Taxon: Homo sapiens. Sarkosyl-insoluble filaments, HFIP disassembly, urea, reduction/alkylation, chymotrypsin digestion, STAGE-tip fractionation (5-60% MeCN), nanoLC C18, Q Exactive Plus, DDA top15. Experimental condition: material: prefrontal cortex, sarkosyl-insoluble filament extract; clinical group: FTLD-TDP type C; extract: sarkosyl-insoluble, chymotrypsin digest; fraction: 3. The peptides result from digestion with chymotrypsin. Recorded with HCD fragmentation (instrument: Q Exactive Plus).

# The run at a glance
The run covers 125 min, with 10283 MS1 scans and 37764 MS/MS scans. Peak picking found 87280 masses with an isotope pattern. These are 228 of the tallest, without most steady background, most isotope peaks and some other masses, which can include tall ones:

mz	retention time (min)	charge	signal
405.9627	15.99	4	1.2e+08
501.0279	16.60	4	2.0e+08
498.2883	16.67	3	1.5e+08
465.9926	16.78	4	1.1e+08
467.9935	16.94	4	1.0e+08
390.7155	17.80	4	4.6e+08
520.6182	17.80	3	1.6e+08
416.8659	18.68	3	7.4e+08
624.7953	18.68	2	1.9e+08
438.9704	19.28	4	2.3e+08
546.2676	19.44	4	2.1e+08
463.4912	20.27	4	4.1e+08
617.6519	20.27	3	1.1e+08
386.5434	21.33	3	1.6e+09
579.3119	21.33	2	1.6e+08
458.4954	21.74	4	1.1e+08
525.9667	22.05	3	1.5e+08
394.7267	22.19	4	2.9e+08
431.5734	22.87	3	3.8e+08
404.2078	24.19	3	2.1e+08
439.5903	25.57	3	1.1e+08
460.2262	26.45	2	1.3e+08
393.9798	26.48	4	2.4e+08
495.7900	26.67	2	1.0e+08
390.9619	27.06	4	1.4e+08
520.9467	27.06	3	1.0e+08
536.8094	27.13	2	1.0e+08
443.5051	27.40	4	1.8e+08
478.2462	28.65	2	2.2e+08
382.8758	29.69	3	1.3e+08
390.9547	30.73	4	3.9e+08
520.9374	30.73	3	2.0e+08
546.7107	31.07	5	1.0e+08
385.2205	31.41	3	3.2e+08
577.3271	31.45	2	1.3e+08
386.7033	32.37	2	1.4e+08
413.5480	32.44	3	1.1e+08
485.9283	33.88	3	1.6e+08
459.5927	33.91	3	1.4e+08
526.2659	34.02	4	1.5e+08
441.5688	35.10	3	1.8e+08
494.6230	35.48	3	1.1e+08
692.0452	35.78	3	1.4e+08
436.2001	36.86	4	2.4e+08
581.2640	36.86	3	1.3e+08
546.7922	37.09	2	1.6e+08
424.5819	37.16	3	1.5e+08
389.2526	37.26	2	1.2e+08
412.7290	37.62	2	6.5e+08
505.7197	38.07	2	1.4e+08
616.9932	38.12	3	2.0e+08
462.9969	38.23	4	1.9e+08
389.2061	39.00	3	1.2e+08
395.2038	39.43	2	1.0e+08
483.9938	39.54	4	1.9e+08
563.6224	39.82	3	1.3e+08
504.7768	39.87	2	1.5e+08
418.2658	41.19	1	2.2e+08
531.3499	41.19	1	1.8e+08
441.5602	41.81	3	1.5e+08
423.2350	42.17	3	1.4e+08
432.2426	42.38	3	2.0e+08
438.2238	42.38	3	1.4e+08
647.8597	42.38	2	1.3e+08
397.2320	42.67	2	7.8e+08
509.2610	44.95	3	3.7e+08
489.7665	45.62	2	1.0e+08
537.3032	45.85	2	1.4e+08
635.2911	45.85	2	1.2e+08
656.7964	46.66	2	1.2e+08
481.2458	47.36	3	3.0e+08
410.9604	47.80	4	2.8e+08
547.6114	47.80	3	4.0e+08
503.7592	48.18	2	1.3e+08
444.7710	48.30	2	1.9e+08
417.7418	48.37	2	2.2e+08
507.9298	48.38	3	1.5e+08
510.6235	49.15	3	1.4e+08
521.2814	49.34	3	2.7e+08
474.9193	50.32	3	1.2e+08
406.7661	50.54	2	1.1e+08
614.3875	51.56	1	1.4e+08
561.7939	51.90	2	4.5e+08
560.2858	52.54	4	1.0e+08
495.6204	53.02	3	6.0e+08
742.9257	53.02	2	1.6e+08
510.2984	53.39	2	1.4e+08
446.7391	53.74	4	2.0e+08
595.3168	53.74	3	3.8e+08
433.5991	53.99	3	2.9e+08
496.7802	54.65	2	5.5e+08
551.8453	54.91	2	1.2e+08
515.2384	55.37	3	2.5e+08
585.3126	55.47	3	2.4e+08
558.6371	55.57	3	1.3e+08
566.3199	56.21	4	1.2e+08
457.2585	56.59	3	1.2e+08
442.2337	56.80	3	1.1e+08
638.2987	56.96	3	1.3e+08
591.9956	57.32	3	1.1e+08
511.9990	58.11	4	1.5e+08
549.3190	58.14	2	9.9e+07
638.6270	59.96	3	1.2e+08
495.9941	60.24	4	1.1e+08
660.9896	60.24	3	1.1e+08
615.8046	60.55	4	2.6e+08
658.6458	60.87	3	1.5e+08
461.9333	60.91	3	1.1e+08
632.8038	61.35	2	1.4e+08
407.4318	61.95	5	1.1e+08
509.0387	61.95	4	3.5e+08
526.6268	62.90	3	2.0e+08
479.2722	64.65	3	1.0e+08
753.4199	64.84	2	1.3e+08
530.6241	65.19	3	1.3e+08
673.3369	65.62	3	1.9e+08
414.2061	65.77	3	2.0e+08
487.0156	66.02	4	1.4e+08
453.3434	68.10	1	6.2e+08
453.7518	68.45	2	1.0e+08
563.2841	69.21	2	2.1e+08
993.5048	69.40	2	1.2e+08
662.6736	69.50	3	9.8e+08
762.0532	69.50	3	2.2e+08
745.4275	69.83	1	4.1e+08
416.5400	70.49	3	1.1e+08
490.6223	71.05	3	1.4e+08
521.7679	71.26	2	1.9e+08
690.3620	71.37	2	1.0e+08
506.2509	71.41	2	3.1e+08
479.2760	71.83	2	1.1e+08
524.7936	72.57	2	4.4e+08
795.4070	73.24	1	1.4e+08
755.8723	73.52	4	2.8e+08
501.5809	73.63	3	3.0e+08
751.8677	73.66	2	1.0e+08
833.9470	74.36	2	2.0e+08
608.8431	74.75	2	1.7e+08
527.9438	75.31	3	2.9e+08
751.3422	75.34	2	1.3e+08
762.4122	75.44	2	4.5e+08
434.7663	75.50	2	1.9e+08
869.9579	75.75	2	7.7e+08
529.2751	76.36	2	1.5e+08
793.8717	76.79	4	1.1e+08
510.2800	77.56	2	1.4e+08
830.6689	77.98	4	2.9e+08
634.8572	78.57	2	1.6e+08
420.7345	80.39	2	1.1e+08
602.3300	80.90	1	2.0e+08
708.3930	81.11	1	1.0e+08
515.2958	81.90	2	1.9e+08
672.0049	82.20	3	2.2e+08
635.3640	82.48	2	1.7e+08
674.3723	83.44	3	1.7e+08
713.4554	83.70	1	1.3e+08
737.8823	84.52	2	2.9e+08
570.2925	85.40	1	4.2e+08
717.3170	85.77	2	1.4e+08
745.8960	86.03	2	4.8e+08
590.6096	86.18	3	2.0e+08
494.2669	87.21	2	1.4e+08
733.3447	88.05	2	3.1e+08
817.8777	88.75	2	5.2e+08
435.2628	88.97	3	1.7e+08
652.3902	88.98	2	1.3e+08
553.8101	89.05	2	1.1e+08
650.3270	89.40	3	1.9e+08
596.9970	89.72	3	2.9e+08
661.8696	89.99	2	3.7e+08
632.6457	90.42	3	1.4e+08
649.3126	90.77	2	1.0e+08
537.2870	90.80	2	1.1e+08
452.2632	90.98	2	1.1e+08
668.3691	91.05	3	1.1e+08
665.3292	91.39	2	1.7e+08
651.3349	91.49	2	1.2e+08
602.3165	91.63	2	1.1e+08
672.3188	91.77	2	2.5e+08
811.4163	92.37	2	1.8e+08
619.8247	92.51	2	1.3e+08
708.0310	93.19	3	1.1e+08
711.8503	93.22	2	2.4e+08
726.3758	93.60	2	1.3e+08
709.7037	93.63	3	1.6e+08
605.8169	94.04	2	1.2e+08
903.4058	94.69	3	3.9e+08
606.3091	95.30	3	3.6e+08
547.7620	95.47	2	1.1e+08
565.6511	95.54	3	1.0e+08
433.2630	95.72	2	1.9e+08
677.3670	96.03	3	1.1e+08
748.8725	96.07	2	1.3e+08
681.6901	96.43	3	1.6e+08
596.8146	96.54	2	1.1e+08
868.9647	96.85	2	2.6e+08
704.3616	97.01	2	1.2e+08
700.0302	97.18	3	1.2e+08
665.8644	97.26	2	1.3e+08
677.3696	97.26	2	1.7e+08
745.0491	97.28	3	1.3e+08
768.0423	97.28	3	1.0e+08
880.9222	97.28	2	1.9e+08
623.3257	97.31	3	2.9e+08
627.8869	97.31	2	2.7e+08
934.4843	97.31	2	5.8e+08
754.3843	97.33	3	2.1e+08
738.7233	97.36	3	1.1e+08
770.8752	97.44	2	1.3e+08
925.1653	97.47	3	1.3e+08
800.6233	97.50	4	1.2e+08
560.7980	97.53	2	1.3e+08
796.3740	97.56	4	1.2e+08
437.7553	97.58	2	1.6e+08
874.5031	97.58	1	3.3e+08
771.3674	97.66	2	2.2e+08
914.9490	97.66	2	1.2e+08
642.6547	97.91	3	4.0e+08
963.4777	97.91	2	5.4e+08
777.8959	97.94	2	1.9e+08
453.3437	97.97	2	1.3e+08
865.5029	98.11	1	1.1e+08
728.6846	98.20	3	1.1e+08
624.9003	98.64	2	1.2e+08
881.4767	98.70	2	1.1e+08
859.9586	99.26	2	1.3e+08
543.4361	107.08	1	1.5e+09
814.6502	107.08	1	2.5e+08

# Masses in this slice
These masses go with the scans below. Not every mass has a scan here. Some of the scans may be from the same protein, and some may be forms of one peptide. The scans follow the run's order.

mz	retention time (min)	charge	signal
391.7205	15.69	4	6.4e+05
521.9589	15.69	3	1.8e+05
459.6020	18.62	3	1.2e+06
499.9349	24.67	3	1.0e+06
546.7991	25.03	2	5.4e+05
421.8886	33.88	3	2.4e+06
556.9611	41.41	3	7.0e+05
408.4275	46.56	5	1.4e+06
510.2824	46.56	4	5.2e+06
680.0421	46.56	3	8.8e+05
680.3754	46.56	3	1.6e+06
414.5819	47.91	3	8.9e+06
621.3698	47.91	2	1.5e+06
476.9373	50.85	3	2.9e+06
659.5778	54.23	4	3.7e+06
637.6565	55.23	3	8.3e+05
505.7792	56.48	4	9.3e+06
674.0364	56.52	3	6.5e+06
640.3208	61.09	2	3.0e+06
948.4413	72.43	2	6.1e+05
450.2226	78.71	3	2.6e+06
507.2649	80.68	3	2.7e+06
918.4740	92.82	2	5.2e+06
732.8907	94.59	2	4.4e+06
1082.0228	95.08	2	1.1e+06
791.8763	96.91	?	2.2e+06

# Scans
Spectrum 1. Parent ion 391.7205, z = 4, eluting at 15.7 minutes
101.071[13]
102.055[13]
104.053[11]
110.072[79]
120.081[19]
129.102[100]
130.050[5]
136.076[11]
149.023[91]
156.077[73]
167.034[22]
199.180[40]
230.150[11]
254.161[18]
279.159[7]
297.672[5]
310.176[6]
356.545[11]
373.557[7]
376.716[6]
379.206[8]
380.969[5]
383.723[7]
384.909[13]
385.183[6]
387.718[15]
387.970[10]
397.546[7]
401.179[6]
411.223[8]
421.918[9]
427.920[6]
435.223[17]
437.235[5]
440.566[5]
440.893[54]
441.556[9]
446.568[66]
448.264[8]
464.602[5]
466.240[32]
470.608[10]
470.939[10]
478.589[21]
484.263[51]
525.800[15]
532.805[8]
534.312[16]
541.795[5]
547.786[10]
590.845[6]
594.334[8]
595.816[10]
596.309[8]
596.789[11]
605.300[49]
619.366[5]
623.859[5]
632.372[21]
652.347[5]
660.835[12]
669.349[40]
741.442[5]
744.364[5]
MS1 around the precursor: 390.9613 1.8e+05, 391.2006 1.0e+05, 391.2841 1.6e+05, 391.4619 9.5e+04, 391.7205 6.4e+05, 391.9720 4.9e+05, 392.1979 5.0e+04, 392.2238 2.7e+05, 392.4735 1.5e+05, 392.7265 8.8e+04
Best candidate: LIKDRETNKSRGF, near certain, 99%
Protein: RNA binding motif protein, X-linked-like-1 (RBMXL1, Q96E39)
Peaks accounted for:
102.055: imm. E
120.081: imm. F
199.180: a2
297.672: y5++
379.206: y3
401.179: int DRE
446.568: y11+++
466.240: y4
484.263: y12+++
547.786: y9++
594.334: y5
596.789: y10-NH3++
605.300: y10++
660.835: y11-NH3++
669.349: y11++

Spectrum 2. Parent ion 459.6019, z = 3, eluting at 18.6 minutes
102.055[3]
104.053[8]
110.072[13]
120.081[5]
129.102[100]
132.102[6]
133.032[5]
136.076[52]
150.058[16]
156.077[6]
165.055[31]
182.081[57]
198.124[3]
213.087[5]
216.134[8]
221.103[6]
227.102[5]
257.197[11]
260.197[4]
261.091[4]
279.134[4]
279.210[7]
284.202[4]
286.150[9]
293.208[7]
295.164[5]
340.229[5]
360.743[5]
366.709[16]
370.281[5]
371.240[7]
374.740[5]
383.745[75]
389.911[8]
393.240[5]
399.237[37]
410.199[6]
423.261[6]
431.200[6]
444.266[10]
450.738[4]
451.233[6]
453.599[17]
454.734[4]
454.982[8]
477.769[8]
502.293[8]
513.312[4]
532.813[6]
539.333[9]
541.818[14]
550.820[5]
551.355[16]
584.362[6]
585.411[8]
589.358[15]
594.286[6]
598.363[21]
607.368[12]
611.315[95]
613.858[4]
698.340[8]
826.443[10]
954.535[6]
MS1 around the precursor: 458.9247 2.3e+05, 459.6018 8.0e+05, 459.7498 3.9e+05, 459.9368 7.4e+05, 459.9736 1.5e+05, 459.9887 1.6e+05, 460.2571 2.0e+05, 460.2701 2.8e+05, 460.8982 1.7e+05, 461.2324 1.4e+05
Best candidate: RELPDSKKKIY, near certain, 99%
Protein: Transcription factor A, mitochondrial (TFAM, Q00059)
Peaks accounted for:
102.055: imm. E
136.076: imm. Y
182.081: y1
198.124: int SK-H2O
213.087: int PD
216.134: int SK
257.197: int KK
286.150: b2
295.164: y2
340.229: y5++
370.281: int KKI
371.240: a3
374.740: y6-H2O++
383.745: y6++
399.237: b3
423.261: y3
453.599: prec-H2O+++
477.769: b8++
532.813: b9-H2O++
541.818: b9++
551.355: y4
589.358: b10-H2O++
594.286: b5-NH3
598.363: b10++
611.315: b5
698.340: b6
826.443: b7
954.535: b8

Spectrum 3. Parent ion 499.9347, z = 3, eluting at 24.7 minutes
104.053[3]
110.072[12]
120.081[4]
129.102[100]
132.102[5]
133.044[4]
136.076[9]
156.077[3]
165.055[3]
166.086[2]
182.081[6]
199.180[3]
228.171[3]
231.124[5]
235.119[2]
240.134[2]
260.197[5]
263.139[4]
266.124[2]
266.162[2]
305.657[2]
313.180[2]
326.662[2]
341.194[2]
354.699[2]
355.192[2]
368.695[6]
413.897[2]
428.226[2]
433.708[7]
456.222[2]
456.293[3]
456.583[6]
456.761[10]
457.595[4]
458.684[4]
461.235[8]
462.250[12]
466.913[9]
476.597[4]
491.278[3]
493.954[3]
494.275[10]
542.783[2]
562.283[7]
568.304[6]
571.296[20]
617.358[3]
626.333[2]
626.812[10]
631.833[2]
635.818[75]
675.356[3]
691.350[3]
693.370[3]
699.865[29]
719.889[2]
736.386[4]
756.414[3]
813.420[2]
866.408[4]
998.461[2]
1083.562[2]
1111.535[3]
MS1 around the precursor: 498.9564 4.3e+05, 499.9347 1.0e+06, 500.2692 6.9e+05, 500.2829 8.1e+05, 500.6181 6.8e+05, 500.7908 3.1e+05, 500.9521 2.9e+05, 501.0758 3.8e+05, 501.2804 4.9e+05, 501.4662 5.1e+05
Best candidate: VKEGGDRPRHISF, near certain, 99%
Protein: Cytoplasmic polyadenylation element-binding protein 4 (CPEB4, Q17RY0)
Peaks accounted for:
110.072: imm. H
120.081: imm. F
166.086: y1
228.171: b2
456.761: y7++
466.913: y12+++
542.783: y9++
571.296: y10++
626.812: y11-H2O++
635.818: y11++
691.350: y12-NH3++
699.865: y12++
756.414: y6

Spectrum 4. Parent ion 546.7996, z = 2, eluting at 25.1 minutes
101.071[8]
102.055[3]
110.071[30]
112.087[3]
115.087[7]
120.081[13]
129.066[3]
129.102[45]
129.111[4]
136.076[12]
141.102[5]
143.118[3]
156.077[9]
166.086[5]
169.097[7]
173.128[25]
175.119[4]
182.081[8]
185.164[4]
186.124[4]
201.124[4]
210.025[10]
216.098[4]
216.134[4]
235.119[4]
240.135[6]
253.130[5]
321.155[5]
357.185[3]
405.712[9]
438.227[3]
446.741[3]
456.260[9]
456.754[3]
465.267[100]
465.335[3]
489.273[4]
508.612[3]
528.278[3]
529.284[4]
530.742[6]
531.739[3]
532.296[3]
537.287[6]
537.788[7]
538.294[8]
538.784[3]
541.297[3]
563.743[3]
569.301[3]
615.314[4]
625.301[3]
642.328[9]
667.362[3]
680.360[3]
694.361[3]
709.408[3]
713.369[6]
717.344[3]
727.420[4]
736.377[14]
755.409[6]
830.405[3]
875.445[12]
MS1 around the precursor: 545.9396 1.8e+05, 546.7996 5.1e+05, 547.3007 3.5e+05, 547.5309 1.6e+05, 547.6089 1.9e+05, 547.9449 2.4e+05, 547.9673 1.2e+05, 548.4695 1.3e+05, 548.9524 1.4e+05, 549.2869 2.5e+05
Best candidate: SIRGNNIRY, near certain, 99%
Protein: Small nuclear ribonucleoprotein Sm D1 (SNRPD1, P62314)
Peaks accounted for:
112.087: imm. R-NH3
136.076: imm. Y
173.128: a2
182.081: y1
201.124: b2
321.155: y2-NH3
438.227: y7-NH3++
446.741: y7++
456.260: b8++
528.278: b5
537.788: prec-H2O++
538.294: prec-NH3++
625.301: b6-NH3
642.328: b6
727.420: a7
736.377: y6
755.409: b7
875.445: y7-NH3

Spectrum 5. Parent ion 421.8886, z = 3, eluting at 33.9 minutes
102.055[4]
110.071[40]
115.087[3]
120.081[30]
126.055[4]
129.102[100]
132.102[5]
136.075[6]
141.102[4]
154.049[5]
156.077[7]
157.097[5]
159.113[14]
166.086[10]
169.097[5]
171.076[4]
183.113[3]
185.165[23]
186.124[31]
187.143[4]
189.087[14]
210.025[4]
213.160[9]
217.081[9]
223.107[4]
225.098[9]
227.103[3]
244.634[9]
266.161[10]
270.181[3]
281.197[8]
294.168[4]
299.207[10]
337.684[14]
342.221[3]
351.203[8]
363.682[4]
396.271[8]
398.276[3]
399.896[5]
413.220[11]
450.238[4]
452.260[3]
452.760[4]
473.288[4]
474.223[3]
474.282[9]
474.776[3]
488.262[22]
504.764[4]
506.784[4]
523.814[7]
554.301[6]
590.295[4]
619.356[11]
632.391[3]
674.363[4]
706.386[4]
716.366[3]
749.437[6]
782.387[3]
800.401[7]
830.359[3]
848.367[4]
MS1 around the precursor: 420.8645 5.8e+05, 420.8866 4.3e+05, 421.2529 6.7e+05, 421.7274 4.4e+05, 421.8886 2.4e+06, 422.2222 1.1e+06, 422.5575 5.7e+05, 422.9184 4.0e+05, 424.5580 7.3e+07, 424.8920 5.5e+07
Best candidate: GKIAGC[Carbamidomethyl]SVHKGF isolated at M+3, very likely, 90%
Protein: Heterogeneous nuclear ribonucleoprotein C-like 1 (HNRNPCL1, O60812) (or a close relative)
Peaks accounted for:
110.071: imm. H
120.081: imm. F
141.102: b3-H2O++
166.086: y1
169.097: b2-NH3
186.124: b2
223.107: y2
244.634: y4++
281.197: b3-H2O
294.168: y5++
299.207: b3
337.684: y6++
351.203: y3
452.260: int SVHK
488.262: y4
674.363: y6

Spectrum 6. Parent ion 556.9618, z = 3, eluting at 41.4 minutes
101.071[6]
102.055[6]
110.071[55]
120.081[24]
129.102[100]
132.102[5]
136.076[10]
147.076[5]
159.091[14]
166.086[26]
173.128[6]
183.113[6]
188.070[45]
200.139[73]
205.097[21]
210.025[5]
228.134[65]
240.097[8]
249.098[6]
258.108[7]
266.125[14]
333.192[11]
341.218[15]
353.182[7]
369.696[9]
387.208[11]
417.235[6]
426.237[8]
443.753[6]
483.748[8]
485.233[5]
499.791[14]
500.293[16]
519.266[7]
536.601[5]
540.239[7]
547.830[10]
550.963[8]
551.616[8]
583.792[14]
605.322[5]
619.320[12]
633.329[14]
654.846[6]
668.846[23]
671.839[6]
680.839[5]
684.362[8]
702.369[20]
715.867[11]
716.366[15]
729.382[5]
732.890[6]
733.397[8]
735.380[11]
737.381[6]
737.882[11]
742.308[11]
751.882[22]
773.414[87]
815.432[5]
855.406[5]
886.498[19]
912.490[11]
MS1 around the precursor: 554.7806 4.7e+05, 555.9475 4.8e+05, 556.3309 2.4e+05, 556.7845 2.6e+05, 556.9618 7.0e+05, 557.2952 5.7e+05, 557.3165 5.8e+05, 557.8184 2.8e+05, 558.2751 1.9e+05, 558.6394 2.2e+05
Best candidate: HQEKSKLDAEVAKW, near certain, 99%
Protein: Catenin alpha-2 (CTNNA2, P26232)
Peaks accounted for:
101.071: imm. Q
102.055: imm. E
110.071: imm. H
159.091: imm. W
205.097: y1
249.098: b2-NH3
266.125: b2
333.192: y2
369.696: b6++
387.208: y3-NH3
417.235: b7-H2O++
426.237: b7++
483.748: b8++
519.266: b9++
550.963: prec-H2O+++
583.792: b10++
633.329: b11++
668.846: b12++
702.369: y12++
732.890: b13++
733.397: b13++ isotope

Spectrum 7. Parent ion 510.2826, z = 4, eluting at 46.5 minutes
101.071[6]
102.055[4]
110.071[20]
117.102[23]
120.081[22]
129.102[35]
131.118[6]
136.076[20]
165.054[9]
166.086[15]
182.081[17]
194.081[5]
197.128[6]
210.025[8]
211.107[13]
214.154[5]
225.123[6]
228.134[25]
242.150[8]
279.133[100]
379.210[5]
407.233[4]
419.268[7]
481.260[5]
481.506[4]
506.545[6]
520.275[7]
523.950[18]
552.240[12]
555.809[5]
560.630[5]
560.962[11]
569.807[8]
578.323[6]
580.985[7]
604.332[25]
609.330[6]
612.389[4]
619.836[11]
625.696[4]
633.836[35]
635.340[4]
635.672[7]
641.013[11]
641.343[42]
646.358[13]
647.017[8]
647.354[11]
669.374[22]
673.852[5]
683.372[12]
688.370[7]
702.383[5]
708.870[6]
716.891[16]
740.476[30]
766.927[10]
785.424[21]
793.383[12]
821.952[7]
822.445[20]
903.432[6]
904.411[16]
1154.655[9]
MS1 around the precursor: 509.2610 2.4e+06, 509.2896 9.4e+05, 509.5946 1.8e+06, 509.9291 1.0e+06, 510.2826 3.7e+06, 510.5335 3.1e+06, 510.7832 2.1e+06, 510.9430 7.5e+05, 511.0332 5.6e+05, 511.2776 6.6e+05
Best candidate: VQLQHGEIDKRVEVKPY, near certain, 99%
Protein: Cytoplasmic polyadenylation element-binding protein 4 (CPEB4, Q17RY0)
Peaks accounted for:
101.071: imm. Q
102.055: imm. E
110.071: imm. H
136.076: imm. Y
182.081: y1
211.107: b2-NH3
228.134: b2
279.133: y2
379.210: int LQH
407.233: y3
523.950: y13+++
604.332: y15+++
635.340: y5
647.017: y16+++
647.354: y16+++ isotope
702.383: b12++
716.891: y12++
785.424: y13++

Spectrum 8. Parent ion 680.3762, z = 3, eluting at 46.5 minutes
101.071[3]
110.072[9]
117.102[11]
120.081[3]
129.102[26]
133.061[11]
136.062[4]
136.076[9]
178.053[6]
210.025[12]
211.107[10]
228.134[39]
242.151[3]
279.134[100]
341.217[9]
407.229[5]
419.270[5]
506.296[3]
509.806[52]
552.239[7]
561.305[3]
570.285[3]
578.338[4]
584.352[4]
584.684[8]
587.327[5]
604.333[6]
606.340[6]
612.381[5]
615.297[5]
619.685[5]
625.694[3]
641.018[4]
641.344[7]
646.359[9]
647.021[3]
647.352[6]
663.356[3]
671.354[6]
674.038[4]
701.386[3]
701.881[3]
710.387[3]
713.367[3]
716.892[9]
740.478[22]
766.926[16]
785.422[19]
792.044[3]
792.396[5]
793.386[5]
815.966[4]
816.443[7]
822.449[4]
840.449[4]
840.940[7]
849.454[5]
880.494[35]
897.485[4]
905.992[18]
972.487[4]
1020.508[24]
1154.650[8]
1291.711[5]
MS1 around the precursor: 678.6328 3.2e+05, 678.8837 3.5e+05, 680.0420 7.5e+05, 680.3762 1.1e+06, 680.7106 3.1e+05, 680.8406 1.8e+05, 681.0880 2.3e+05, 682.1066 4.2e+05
Best candidate: VQLQHGEIDKRVEVKPY isolated at M+1, near certain, 99%
Protein: Cytoplasmic polyadenylation element-binding protein 4 (CPEB4, Q17RY0)
Peaks accounted for:
101.071: imm. Q
110.072: imm. H
136.076: imm. Y
211.107: b2-NH3
228.134: b2
242.151: int QL
279.134: y2
341.217: b3
407.229: y3
506.296: y4
509.806: y8++
578.338: a5
604.333: y15+++
606.340: b5
647.021: y16+++
647.352: y16+++ isotope
663.356: b6
674.038: prec-H2O+++
716.892: y12++
785.422: y13++
792.396: b7
816.443: b14++
840.449: y14-H2O++
840.940: y14-NH3++
849.454: y14++
880.494: b15++
897.485: y15-NH3++
905.992: y15++
1020.508: b9

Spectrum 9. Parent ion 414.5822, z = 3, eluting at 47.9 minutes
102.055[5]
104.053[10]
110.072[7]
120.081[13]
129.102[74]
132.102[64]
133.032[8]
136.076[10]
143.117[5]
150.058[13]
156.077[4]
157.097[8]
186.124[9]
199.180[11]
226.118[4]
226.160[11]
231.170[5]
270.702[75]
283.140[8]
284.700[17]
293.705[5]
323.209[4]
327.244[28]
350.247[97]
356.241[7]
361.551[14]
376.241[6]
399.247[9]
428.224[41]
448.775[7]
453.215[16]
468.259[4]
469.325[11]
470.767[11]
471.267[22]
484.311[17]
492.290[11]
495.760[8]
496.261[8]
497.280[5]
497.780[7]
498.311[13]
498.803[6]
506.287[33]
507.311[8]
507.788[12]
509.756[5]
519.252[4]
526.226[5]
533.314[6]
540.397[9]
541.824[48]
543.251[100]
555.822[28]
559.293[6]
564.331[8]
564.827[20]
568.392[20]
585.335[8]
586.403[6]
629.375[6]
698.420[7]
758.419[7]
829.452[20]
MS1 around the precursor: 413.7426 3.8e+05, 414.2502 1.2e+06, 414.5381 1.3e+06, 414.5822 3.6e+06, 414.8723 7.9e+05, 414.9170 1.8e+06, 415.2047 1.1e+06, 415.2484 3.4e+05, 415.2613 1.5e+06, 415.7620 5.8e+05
Best candidate: DGVRDIRKAVL, near certain, 99%
Protein: Catenin alpha-2 (CTNNA2, P26232)
Peaks accounted for:
132.102: y1
231.170: y2
293.705: y5++
350.247: y6++
356.241: int RKA
376.241: y10+++
399.247: y7-NH3++
428.224: b4
469.325: int IRKA
470.767: b8++
497.280: b9-H2O++
506.287: b9++
526.226: b5-NH3
543.251: b5
555.822: b10++
586.403: y5

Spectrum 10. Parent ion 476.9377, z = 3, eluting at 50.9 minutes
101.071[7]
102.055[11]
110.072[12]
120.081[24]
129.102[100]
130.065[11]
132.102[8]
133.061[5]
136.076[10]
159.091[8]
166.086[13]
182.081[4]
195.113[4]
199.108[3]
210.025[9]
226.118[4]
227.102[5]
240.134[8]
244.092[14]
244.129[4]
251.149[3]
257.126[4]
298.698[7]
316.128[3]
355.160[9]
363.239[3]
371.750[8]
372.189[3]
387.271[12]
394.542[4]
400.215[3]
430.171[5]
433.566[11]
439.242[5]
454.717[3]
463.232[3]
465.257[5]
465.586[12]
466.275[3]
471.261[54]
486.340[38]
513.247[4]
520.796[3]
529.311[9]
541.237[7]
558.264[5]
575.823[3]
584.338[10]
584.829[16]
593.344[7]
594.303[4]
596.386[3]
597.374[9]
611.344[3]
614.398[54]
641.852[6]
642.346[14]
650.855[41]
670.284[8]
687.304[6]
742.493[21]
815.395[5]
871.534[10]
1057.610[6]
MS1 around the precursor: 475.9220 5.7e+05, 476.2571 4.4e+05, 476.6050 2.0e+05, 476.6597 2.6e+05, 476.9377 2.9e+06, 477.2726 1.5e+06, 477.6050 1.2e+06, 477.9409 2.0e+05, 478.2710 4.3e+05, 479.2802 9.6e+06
Best candidate: KDQWEKQVRVL, near certain, 99%
Protein: Catenin alpha-2 (CTNNA2, P26232)
Peaks accounted for:
101.071: imm. Q
102.055: imm. E
132.102: y1
159.091: imm. W
226.118: b2-H2O
227.102: b2-NH3
244.092: int DQ
244.129: b2
316.128: int WE
355.160: b3-NH3
363.239: y6-NH3++
371.750: y6++
372.189: b3
387.271: y3
430.171: int DQW
463.232: b7-H2O++
471.261: prec-NH3+++
486.340: y4
520.796: y8-NH3++
529.311: y8++
541.237: b4-NH3
558.264: b4
584.338: y9-H2O++
584.829: y9-NH3++
593.344: y9++
597.374: y5-NH3
614.398: y5
641.852: y10-H2O++
642.346: y10-NH3++
650.855: y10++
670.284: b5-NH3
687.304: b5
742.493: y6
871.534: y7
1057.610: y8

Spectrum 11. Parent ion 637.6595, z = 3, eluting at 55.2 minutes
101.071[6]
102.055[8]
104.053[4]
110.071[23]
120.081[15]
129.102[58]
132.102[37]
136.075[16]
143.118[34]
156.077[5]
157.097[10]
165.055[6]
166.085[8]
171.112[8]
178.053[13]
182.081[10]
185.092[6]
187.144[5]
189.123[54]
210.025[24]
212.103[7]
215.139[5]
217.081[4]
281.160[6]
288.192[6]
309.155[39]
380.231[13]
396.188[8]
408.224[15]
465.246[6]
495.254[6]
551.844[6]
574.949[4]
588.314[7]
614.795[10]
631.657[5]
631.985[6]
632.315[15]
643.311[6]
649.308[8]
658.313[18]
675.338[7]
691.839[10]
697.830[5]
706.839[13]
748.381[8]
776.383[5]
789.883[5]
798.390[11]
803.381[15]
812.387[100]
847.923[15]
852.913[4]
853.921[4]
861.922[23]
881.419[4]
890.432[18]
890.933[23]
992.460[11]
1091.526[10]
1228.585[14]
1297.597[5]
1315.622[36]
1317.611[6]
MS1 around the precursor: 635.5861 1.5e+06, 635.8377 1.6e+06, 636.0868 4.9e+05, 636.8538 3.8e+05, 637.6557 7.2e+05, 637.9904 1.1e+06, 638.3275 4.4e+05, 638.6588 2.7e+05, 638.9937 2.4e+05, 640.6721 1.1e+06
Best candidate: SRGSISSTSEVHSPPNVGL, near certain, 99%
Protein: PH-interacting protein (PHIP, Q8WWQ0)
Peaks accounted for:
102.055: imm. E
110.071: imm. H
129.102: int VG-CO
132.102: y1
157.097: int VG
171.112: y2-H2O
185.092: int SP
189.123: y2
212.103: int PN
217.081: int SE
288.192: y3
309.155: int PPN
396.188: int SPPN
408.224: int PPNV
465.246: int PPNVG
588.314: b6
614.795: b12++
631.657: prec-H2O+++
631.985: prec-NH3+++
649.308: b13-H2O++
658.313: b13++
675.338: b7
697.830: b14-H2O++
706.839: b14++
776.383: b8
803.381: b16-H2O++
812.387: b16++
852.913: b17-H2O++
861.922: b17++
881.419: b18-H2O++
890.432: b18++
890.933: b18++ isotope
992.460: b10
1091.526: b11
1228.585: b12
1297.597: b13-H2O
1315.622: b13

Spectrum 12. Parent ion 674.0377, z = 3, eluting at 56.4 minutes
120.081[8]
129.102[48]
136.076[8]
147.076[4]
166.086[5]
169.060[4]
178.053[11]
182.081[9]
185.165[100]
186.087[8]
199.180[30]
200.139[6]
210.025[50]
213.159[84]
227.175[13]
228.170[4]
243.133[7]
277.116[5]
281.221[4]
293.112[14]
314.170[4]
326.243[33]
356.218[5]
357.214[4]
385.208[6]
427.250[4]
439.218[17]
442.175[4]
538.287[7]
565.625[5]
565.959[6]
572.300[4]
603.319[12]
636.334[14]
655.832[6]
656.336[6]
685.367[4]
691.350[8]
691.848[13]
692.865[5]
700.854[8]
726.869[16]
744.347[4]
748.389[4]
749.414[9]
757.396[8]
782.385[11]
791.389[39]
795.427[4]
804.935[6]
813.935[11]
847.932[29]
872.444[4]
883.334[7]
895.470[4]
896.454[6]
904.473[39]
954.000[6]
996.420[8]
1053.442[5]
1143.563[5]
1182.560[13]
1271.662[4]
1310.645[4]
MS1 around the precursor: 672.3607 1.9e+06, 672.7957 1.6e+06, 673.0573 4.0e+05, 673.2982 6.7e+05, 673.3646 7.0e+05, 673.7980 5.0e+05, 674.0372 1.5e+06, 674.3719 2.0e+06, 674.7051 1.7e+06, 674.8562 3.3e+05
Best candidate: LVLIEAAKSGNEKEVKEY, near certain, 99%
Protein: Catenin alpha-2 (CTNNA2, P26232)
Peaks accounted for:
136.076: imm. Y
182.081: y1
185.165: a2
199.180: int LI-CO
200.139: int AK
213.159: b2
227.175: int LI
228.170: int VK
243.133: int IE
293.112: y2-H2O
314.170: int IEA
326.243: b3
356.218: int LIE
357.214: int KEV
385.208: int IEAA
439.218: y3
538.287: y4
565.625: y15+++
565.959: y15+++ isotope
603.319: y16+++
655.832: y11++
656.336: y11++ isotope
691.350: y12++
691.848: y12++ isotope
726.869: y13++
782.385: y14-H2O++
791.389: y14++
795.427: y6
847.932: y15++
895.470: y16-H2O++
904.473: y16++
954.000: y17++
1182.560: y10
1310.645: y11

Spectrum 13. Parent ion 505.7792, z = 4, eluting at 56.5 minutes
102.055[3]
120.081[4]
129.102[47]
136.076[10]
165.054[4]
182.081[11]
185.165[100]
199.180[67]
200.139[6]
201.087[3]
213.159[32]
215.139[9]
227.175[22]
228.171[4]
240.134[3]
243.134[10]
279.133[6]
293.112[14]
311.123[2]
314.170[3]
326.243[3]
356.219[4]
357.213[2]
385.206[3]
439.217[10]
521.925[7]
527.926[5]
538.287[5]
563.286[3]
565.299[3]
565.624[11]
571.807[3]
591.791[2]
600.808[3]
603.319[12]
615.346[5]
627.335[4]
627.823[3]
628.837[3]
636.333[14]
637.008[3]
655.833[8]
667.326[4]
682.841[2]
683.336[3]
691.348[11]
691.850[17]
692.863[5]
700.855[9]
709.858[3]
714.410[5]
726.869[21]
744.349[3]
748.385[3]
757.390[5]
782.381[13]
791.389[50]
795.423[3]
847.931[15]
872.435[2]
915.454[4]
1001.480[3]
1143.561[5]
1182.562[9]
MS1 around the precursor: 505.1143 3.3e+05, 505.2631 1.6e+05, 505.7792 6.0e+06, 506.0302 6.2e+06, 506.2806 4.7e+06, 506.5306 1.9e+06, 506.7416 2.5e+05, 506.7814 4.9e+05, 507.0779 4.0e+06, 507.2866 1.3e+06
The same neutral mass as scan 12, at another charge and at about the same time. Shared peaks include that scan's y10, y11++, y12++, y13++, y14++, y15++, y15+++ and y16+++.
Best candidate: LVLIEAAKSGNEKEVKEY, near certain, 99%
Protein: Catenin alpha-2 (CTNNA2, P26232)
Peaks accounted for:
102.055: imm. E
136.076: imm. Y
182.081: y1
185.165: a2
199.180: int LI-CO
200.139: int AK
201.087: int EA
213.159: b2
215.139: int IE-CO
227.175: int LI
228.171: int VK
243.134: int IE
293.112: y2-H2O
311.123: y2
314.170: int IEA
326.243: b3
356.219: int LIE
357.213: int KEV
385.206: int IEAA
439.217: y3
527.926: y14+++
538.287: y4
565.624: y15+++
603.319: y16+++
655.833: y11++
667.326: y5
682.841: y12-NH3++
691.348: y12++
691.850: y12++ isotope
726.869: y13++
782.381: y14-H2O++
791.389: y14++
795.423: y6
847.931: y15++
1182.562: y10

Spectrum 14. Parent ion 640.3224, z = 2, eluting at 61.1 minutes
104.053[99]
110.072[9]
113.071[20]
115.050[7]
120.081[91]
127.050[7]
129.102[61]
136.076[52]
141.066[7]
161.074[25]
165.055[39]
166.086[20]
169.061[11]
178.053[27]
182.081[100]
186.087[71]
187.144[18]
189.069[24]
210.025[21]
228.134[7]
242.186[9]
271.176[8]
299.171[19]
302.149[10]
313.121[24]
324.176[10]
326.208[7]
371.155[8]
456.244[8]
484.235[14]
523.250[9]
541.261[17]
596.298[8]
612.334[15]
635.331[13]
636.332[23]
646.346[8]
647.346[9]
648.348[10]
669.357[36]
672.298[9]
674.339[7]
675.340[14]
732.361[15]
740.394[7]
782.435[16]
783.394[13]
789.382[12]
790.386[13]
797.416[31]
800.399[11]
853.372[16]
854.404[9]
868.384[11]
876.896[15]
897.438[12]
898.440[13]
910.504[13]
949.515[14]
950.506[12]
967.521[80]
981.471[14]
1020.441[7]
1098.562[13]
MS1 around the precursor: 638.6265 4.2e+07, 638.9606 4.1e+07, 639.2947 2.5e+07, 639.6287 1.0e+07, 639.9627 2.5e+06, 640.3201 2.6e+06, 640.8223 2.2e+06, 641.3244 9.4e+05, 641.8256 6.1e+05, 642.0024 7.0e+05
Best candidate: ANIKPSEGLGMY, near certain, 99%
Protein: Connector enhancer of kinase suppressor of ras 2 (CNKSR2, Q8WXI2)
Peaks accounted for:
104.053: imm. M
136.076: imm. Y
161.074: int GM-CO
169.061: b2-NH3
182.081: y1
186.087: b2
189.069: int GM
228.134: int NI
242.186: int IK
271.176: a3
299.171: b3
313.121: y2
371.155: int PSEG
541.261: int PSEGLG
740.394: b7
797.416: b8
853.372: y8
910.504: b9
949.515: b10-H2O
967.521: b10
981.471: y9
1098.562: b11

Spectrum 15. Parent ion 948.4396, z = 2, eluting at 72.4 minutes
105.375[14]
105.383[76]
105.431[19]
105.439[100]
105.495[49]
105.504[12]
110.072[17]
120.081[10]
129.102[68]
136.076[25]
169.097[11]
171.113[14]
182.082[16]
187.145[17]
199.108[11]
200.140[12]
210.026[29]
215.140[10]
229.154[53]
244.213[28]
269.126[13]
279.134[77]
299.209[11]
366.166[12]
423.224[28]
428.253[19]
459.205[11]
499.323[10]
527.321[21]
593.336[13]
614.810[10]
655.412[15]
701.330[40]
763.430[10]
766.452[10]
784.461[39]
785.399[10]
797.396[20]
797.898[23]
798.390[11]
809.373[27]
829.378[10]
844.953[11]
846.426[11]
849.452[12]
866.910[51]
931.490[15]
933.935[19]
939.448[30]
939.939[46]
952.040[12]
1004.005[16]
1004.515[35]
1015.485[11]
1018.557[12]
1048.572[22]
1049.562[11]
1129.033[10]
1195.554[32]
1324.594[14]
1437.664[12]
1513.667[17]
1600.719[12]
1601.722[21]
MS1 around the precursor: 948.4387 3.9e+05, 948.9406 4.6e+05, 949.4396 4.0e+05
Best candidate: [Acetyl]-MERIEGASVGRC[Carbamidomethyl]AASPY, near certain, 99%
Protein: Uridine diphosphate glucose pyrophosphatase NUDT14 (NUDT14, O95848)
Peaks accounted for:
136.076: imm. Y
182.082: y1
279.134: y2
366.166: y3
459.205: b3
614.810: b11++
701.330: b5
797.396: y15++
797.898: y15++ isotope
809.373: b15++
829.378: b7
939.448: prec-H2O++
939.939: prec-NH3++
1015.485: b9
1195.554: y12
1324.594: y13
1437.664: y14
1600.719: b15-NH3
1601.722: b15-NH3 isotope

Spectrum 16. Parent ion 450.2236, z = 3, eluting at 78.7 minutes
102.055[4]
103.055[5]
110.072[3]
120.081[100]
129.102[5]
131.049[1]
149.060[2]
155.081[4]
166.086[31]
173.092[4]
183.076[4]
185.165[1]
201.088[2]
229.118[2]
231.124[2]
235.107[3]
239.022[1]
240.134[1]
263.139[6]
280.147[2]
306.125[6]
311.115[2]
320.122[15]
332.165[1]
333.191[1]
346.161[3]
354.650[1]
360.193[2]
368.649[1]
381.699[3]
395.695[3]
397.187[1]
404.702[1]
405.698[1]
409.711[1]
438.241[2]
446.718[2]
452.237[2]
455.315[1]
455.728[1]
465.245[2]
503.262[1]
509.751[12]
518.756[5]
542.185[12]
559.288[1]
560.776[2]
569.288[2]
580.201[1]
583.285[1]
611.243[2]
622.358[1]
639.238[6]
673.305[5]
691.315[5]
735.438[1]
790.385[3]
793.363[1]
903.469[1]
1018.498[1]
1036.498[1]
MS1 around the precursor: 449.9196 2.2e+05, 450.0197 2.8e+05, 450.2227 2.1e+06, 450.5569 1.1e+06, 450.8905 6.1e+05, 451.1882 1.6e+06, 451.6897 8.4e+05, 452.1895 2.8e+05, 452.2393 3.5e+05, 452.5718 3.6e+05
Best candidate: EAENKHVIDFF, very likely, 85%; else something else, long shot, 15%
Protein: RNA-binding protein 12 (RBM12, Q9NTZ6)
Peaks accounted for:
102.055: a1
110.072: imm. H
120.081: imm. F
166.086: y1
173.092: a2
183.076: b2-H2O
201.088: b2
229.118: int ID
346.161: b6-H2O++
395.695: b7-H2O++
404.702: b7++
452.237: b8-H2O++
465.245: int HVID
509.751: b9-H2O++
518.756: b9++
583.285: b10-H2O++
691.315: b6-H2O
790.385: b7-H2O
903.469: b8-H2O
1018.498: b9-H2O
1036.498: b9

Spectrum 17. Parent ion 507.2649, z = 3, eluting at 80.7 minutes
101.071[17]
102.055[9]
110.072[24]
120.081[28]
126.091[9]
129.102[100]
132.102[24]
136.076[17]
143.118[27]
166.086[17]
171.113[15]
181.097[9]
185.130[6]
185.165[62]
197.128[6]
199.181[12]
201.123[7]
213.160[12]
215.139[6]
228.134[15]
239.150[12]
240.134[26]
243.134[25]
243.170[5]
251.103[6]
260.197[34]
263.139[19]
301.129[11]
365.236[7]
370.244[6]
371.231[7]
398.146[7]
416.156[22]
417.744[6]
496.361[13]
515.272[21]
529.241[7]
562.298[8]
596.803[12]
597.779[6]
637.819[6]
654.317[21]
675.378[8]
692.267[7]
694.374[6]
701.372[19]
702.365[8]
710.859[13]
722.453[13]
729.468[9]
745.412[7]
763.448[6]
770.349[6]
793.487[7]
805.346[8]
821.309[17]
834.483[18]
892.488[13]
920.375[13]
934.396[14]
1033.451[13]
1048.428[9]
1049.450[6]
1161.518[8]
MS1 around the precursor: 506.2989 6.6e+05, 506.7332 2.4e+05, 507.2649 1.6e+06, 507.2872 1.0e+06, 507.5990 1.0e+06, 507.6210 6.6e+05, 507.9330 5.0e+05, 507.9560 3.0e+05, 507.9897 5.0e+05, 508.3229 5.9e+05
Best candidate: VLDYHFEEVQKL, near certain, 99%
Protein: Copine-2 (CPNE2, Q96FN4)
Peaks accounted for:
101.071: imm. Q
102.055: imm. E
110.072: imm. H
120.081: imm. F
132.102: y1
136.076: imm. Y
185.165: a2
213.160: b2
243.170: y2-NH3
260.197: y2
370.244: y3-H2O
371.231: y3-NH3
416.156: int DYH
515.272: y8++
529.241: int LDYH
596.803: y9++
654.317: y10++
710.859: y11++
745.412: y6

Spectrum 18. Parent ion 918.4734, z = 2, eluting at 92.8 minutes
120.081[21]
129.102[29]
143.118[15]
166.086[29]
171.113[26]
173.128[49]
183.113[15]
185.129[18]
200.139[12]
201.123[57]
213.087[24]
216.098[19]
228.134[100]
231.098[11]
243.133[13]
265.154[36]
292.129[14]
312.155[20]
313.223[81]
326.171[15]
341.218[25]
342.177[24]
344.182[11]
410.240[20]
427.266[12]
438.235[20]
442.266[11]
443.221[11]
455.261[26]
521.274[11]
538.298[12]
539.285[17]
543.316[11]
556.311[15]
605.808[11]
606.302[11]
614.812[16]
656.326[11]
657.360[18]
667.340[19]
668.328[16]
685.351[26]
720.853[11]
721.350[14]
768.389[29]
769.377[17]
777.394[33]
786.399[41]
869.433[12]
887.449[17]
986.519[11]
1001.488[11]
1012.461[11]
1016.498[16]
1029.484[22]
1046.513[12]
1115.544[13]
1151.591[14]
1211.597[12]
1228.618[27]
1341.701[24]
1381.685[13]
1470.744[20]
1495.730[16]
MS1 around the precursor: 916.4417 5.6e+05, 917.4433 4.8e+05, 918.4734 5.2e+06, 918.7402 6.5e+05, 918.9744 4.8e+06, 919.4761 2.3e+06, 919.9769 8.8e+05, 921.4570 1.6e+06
Best candidate: IGGLNTETNEKALETVF, near certain, 99%
Protein: RNA binding motif protein, X-linked-like-1 (RBMXL1, Q96E39)
Peaks accounted for:
120.081: imm. F
143.118: a2
166.086: y1
171.113: b2
173.128: int TV-CO
183.113: int TV-H2O
185.129: int AL
200.139: a3
201.123: int TV
213.087: int TE-H2O
216.098: int NT
228.134: b3
231.098: int TE
243.133: int LE
265.154: y2
313.223: a4
326.171: int LET-H2O
341.218: b4
342.177: int GGLN
344.182: int LET
427.266: a5
438.235: b5-NH3
442.266: int EKAL
443.221: int NEKA
455.261: b5
538.298: b6-H2O
539.285: b6-NH3
556.311: b6
605.808: b12-H2O++
606.302: b12-NH3++
614.812: b12++
657.360: a7
667.340: b7-H2O
668.328: b7-NH3
685.351: b7
768.389: b8-H2O
769.377: b8-NH3
777.394: b15-H2O++
786.399: b8
1001.488: a10
1012.461: b10-NH3
1029.484: b10
1151.591: y10
1211.597: b12-NH3
1228.618: b12
1341.701: b13
1381.685: y12
1470.744: b14
1495.730: y13

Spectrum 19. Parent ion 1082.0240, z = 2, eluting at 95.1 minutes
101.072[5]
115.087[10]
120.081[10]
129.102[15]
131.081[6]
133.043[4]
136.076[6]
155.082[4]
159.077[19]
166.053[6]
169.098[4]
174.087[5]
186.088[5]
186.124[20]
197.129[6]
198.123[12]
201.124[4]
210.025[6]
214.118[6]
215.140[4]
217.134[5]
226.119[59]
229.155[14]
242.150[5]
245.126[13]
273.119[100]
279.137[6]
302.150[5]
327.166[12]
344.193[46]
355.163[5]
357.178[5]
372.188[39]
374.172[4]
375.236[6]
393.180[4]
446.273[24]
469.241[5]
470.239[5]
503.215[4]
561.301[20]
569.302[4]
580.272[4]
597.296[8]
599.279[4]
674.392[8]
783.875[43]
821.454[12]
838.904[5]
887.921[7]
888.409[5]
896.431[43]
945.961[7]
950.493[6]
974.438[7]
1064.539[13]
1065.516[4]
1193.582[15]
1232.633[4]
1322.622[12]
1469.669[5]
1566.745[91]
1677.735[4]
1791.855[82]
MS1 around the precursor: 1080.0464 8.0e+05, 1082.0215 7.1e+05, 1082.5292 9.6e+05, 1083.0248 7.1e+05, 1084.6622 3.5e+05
Best candidate: SANVPQPFEENEFIDASRL, near certain, 99%
Protein: Catenin alpha-2 (CTNNA2, P26232)
Peaks accounted for:
101.072: imm. Q
120.081: imm. F
131.081: a2
159.077: b2
186.088: int AN
186.124: int NV-CO
197.129: int VP
198.123: int PQ-CO
214.118: int NV
226.119: int PQ
245.126: a3
273.119: b3
344.193: a4
355.163: b4-NH3
372.188: b4
374.172: int PFE
375.236: y3
446.273: y4
469.241: b5
470.239: int PQPF
503.215: int PFEE
561.301: y5
569.302: a6
580.272: b6-NH3
597.296: b6
599.279: int PQPFE
783.875: y13++
821.454: y7
838.904: y14-H2O++
887.921: y15-NH3++
896.431: y15++
945.961: y16++
950.493: y8
1064.539: y9
1193.582: y10
1322.622: y11
1566.745: y13
1791.855: y15

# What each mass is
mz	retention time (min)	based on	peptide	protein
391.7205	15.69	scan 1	LIKDRETNKSRGF	RBMXL1
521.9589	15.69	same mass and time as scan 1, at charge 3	LIKDRETNKSRGF	RBMXL1
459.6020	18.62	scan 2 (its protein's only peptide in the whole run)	RELPDSKKKIY	TFAM (rests on one peptide)
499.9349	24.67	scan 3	VKEGGDRPRHISF	CPEB4
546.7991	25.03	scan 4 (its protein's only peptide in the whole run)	SIRGNNIRY	SNRPD1 (rests on one peptide)
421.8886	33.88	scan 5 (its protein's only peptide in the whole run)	GKIAGC[Carbamidomethyl]SVHKGF isolated at M+3	HNRNPCL1 (or a close relative) (rests on one peptide)
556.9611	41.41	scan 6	HQEKSKLDAEVAKW	CTNNA2
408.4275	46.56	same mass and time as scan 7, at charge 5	VQLQHGEIDKRVEVKPY	CPEB4
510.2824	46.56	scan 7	VQLQHGEIDKRVEVKPY	CPEB4
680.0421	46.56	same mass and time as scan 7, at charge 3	VQLQHGEIDKRVEVKPY	CPEB4
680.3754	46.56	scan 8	VQLQHGEIDKRVEVKPY isolated at M+1	CPEB4
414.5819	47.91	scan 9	DGVRDIRKAVL	CTNNA2
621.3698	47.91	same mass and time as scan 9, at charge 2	DGVRDIRKAVL	CTNNA2
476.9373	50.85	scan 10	KDQWEKQVRVL	CTNNA2
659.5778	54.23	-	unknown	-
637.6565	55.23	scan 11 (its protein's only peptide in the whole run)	SRGSISSTSEVHSPPNVGL	PHIP (rests on one peptide)
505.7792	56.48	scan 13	LVLIEAAKSGNEKEVKEY	CTNNA2
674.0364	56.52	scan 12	LVLIEAAKSGNEKEVKEY	CTNNA2
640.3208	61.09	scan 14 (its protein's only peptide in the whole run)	ANIKPSEGLGMY	CNKSR2 (rests on one peptide)
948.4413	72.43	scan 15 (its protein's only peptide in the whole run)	[Acetyl]-MERIEGASVGRC[Carbamidomethyl]AASPY	NUDT14 (rests on one peptide)
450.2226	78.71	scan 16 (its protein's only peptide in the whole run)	EAENKHVIDFF	RBM12 (rests on one peptide)
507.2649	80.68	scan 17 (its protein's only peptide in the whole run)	VLDYHFEEVQKL	CPNE2 (rests on one peptide)
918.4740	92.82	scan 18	IGGLNTETNEKALETVF	RBMXL1
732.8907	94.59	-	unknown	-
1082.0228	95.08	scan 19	SANVPQPFEENEFIDASRL	CTNNA2
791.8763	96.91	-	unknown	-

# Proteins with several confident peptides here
- Scans 1 and 18: 2 peptides of RNA binding motif protein, X-linked-like-1 (RBMXL1, Q96E39). These scans cover residues 12-28 and 39-51 of its 390 residues.
- Scans 3, 7 and 8: 2 peptides of Cytoplasmic polyadenylation element-binding protein 4 (CPEB4, Q17RY0). These scans cover residues 644-660 and 714-726 of its 729 residues.
- Scans 6, 9, 10, 12, 13 and 19: 5 peptides of Catenin alpha-2 (CTNNA2, P26232). These scans cover residues 400-417, 486-496, 597-615, 618-628 and 691-704 of its 953 residues.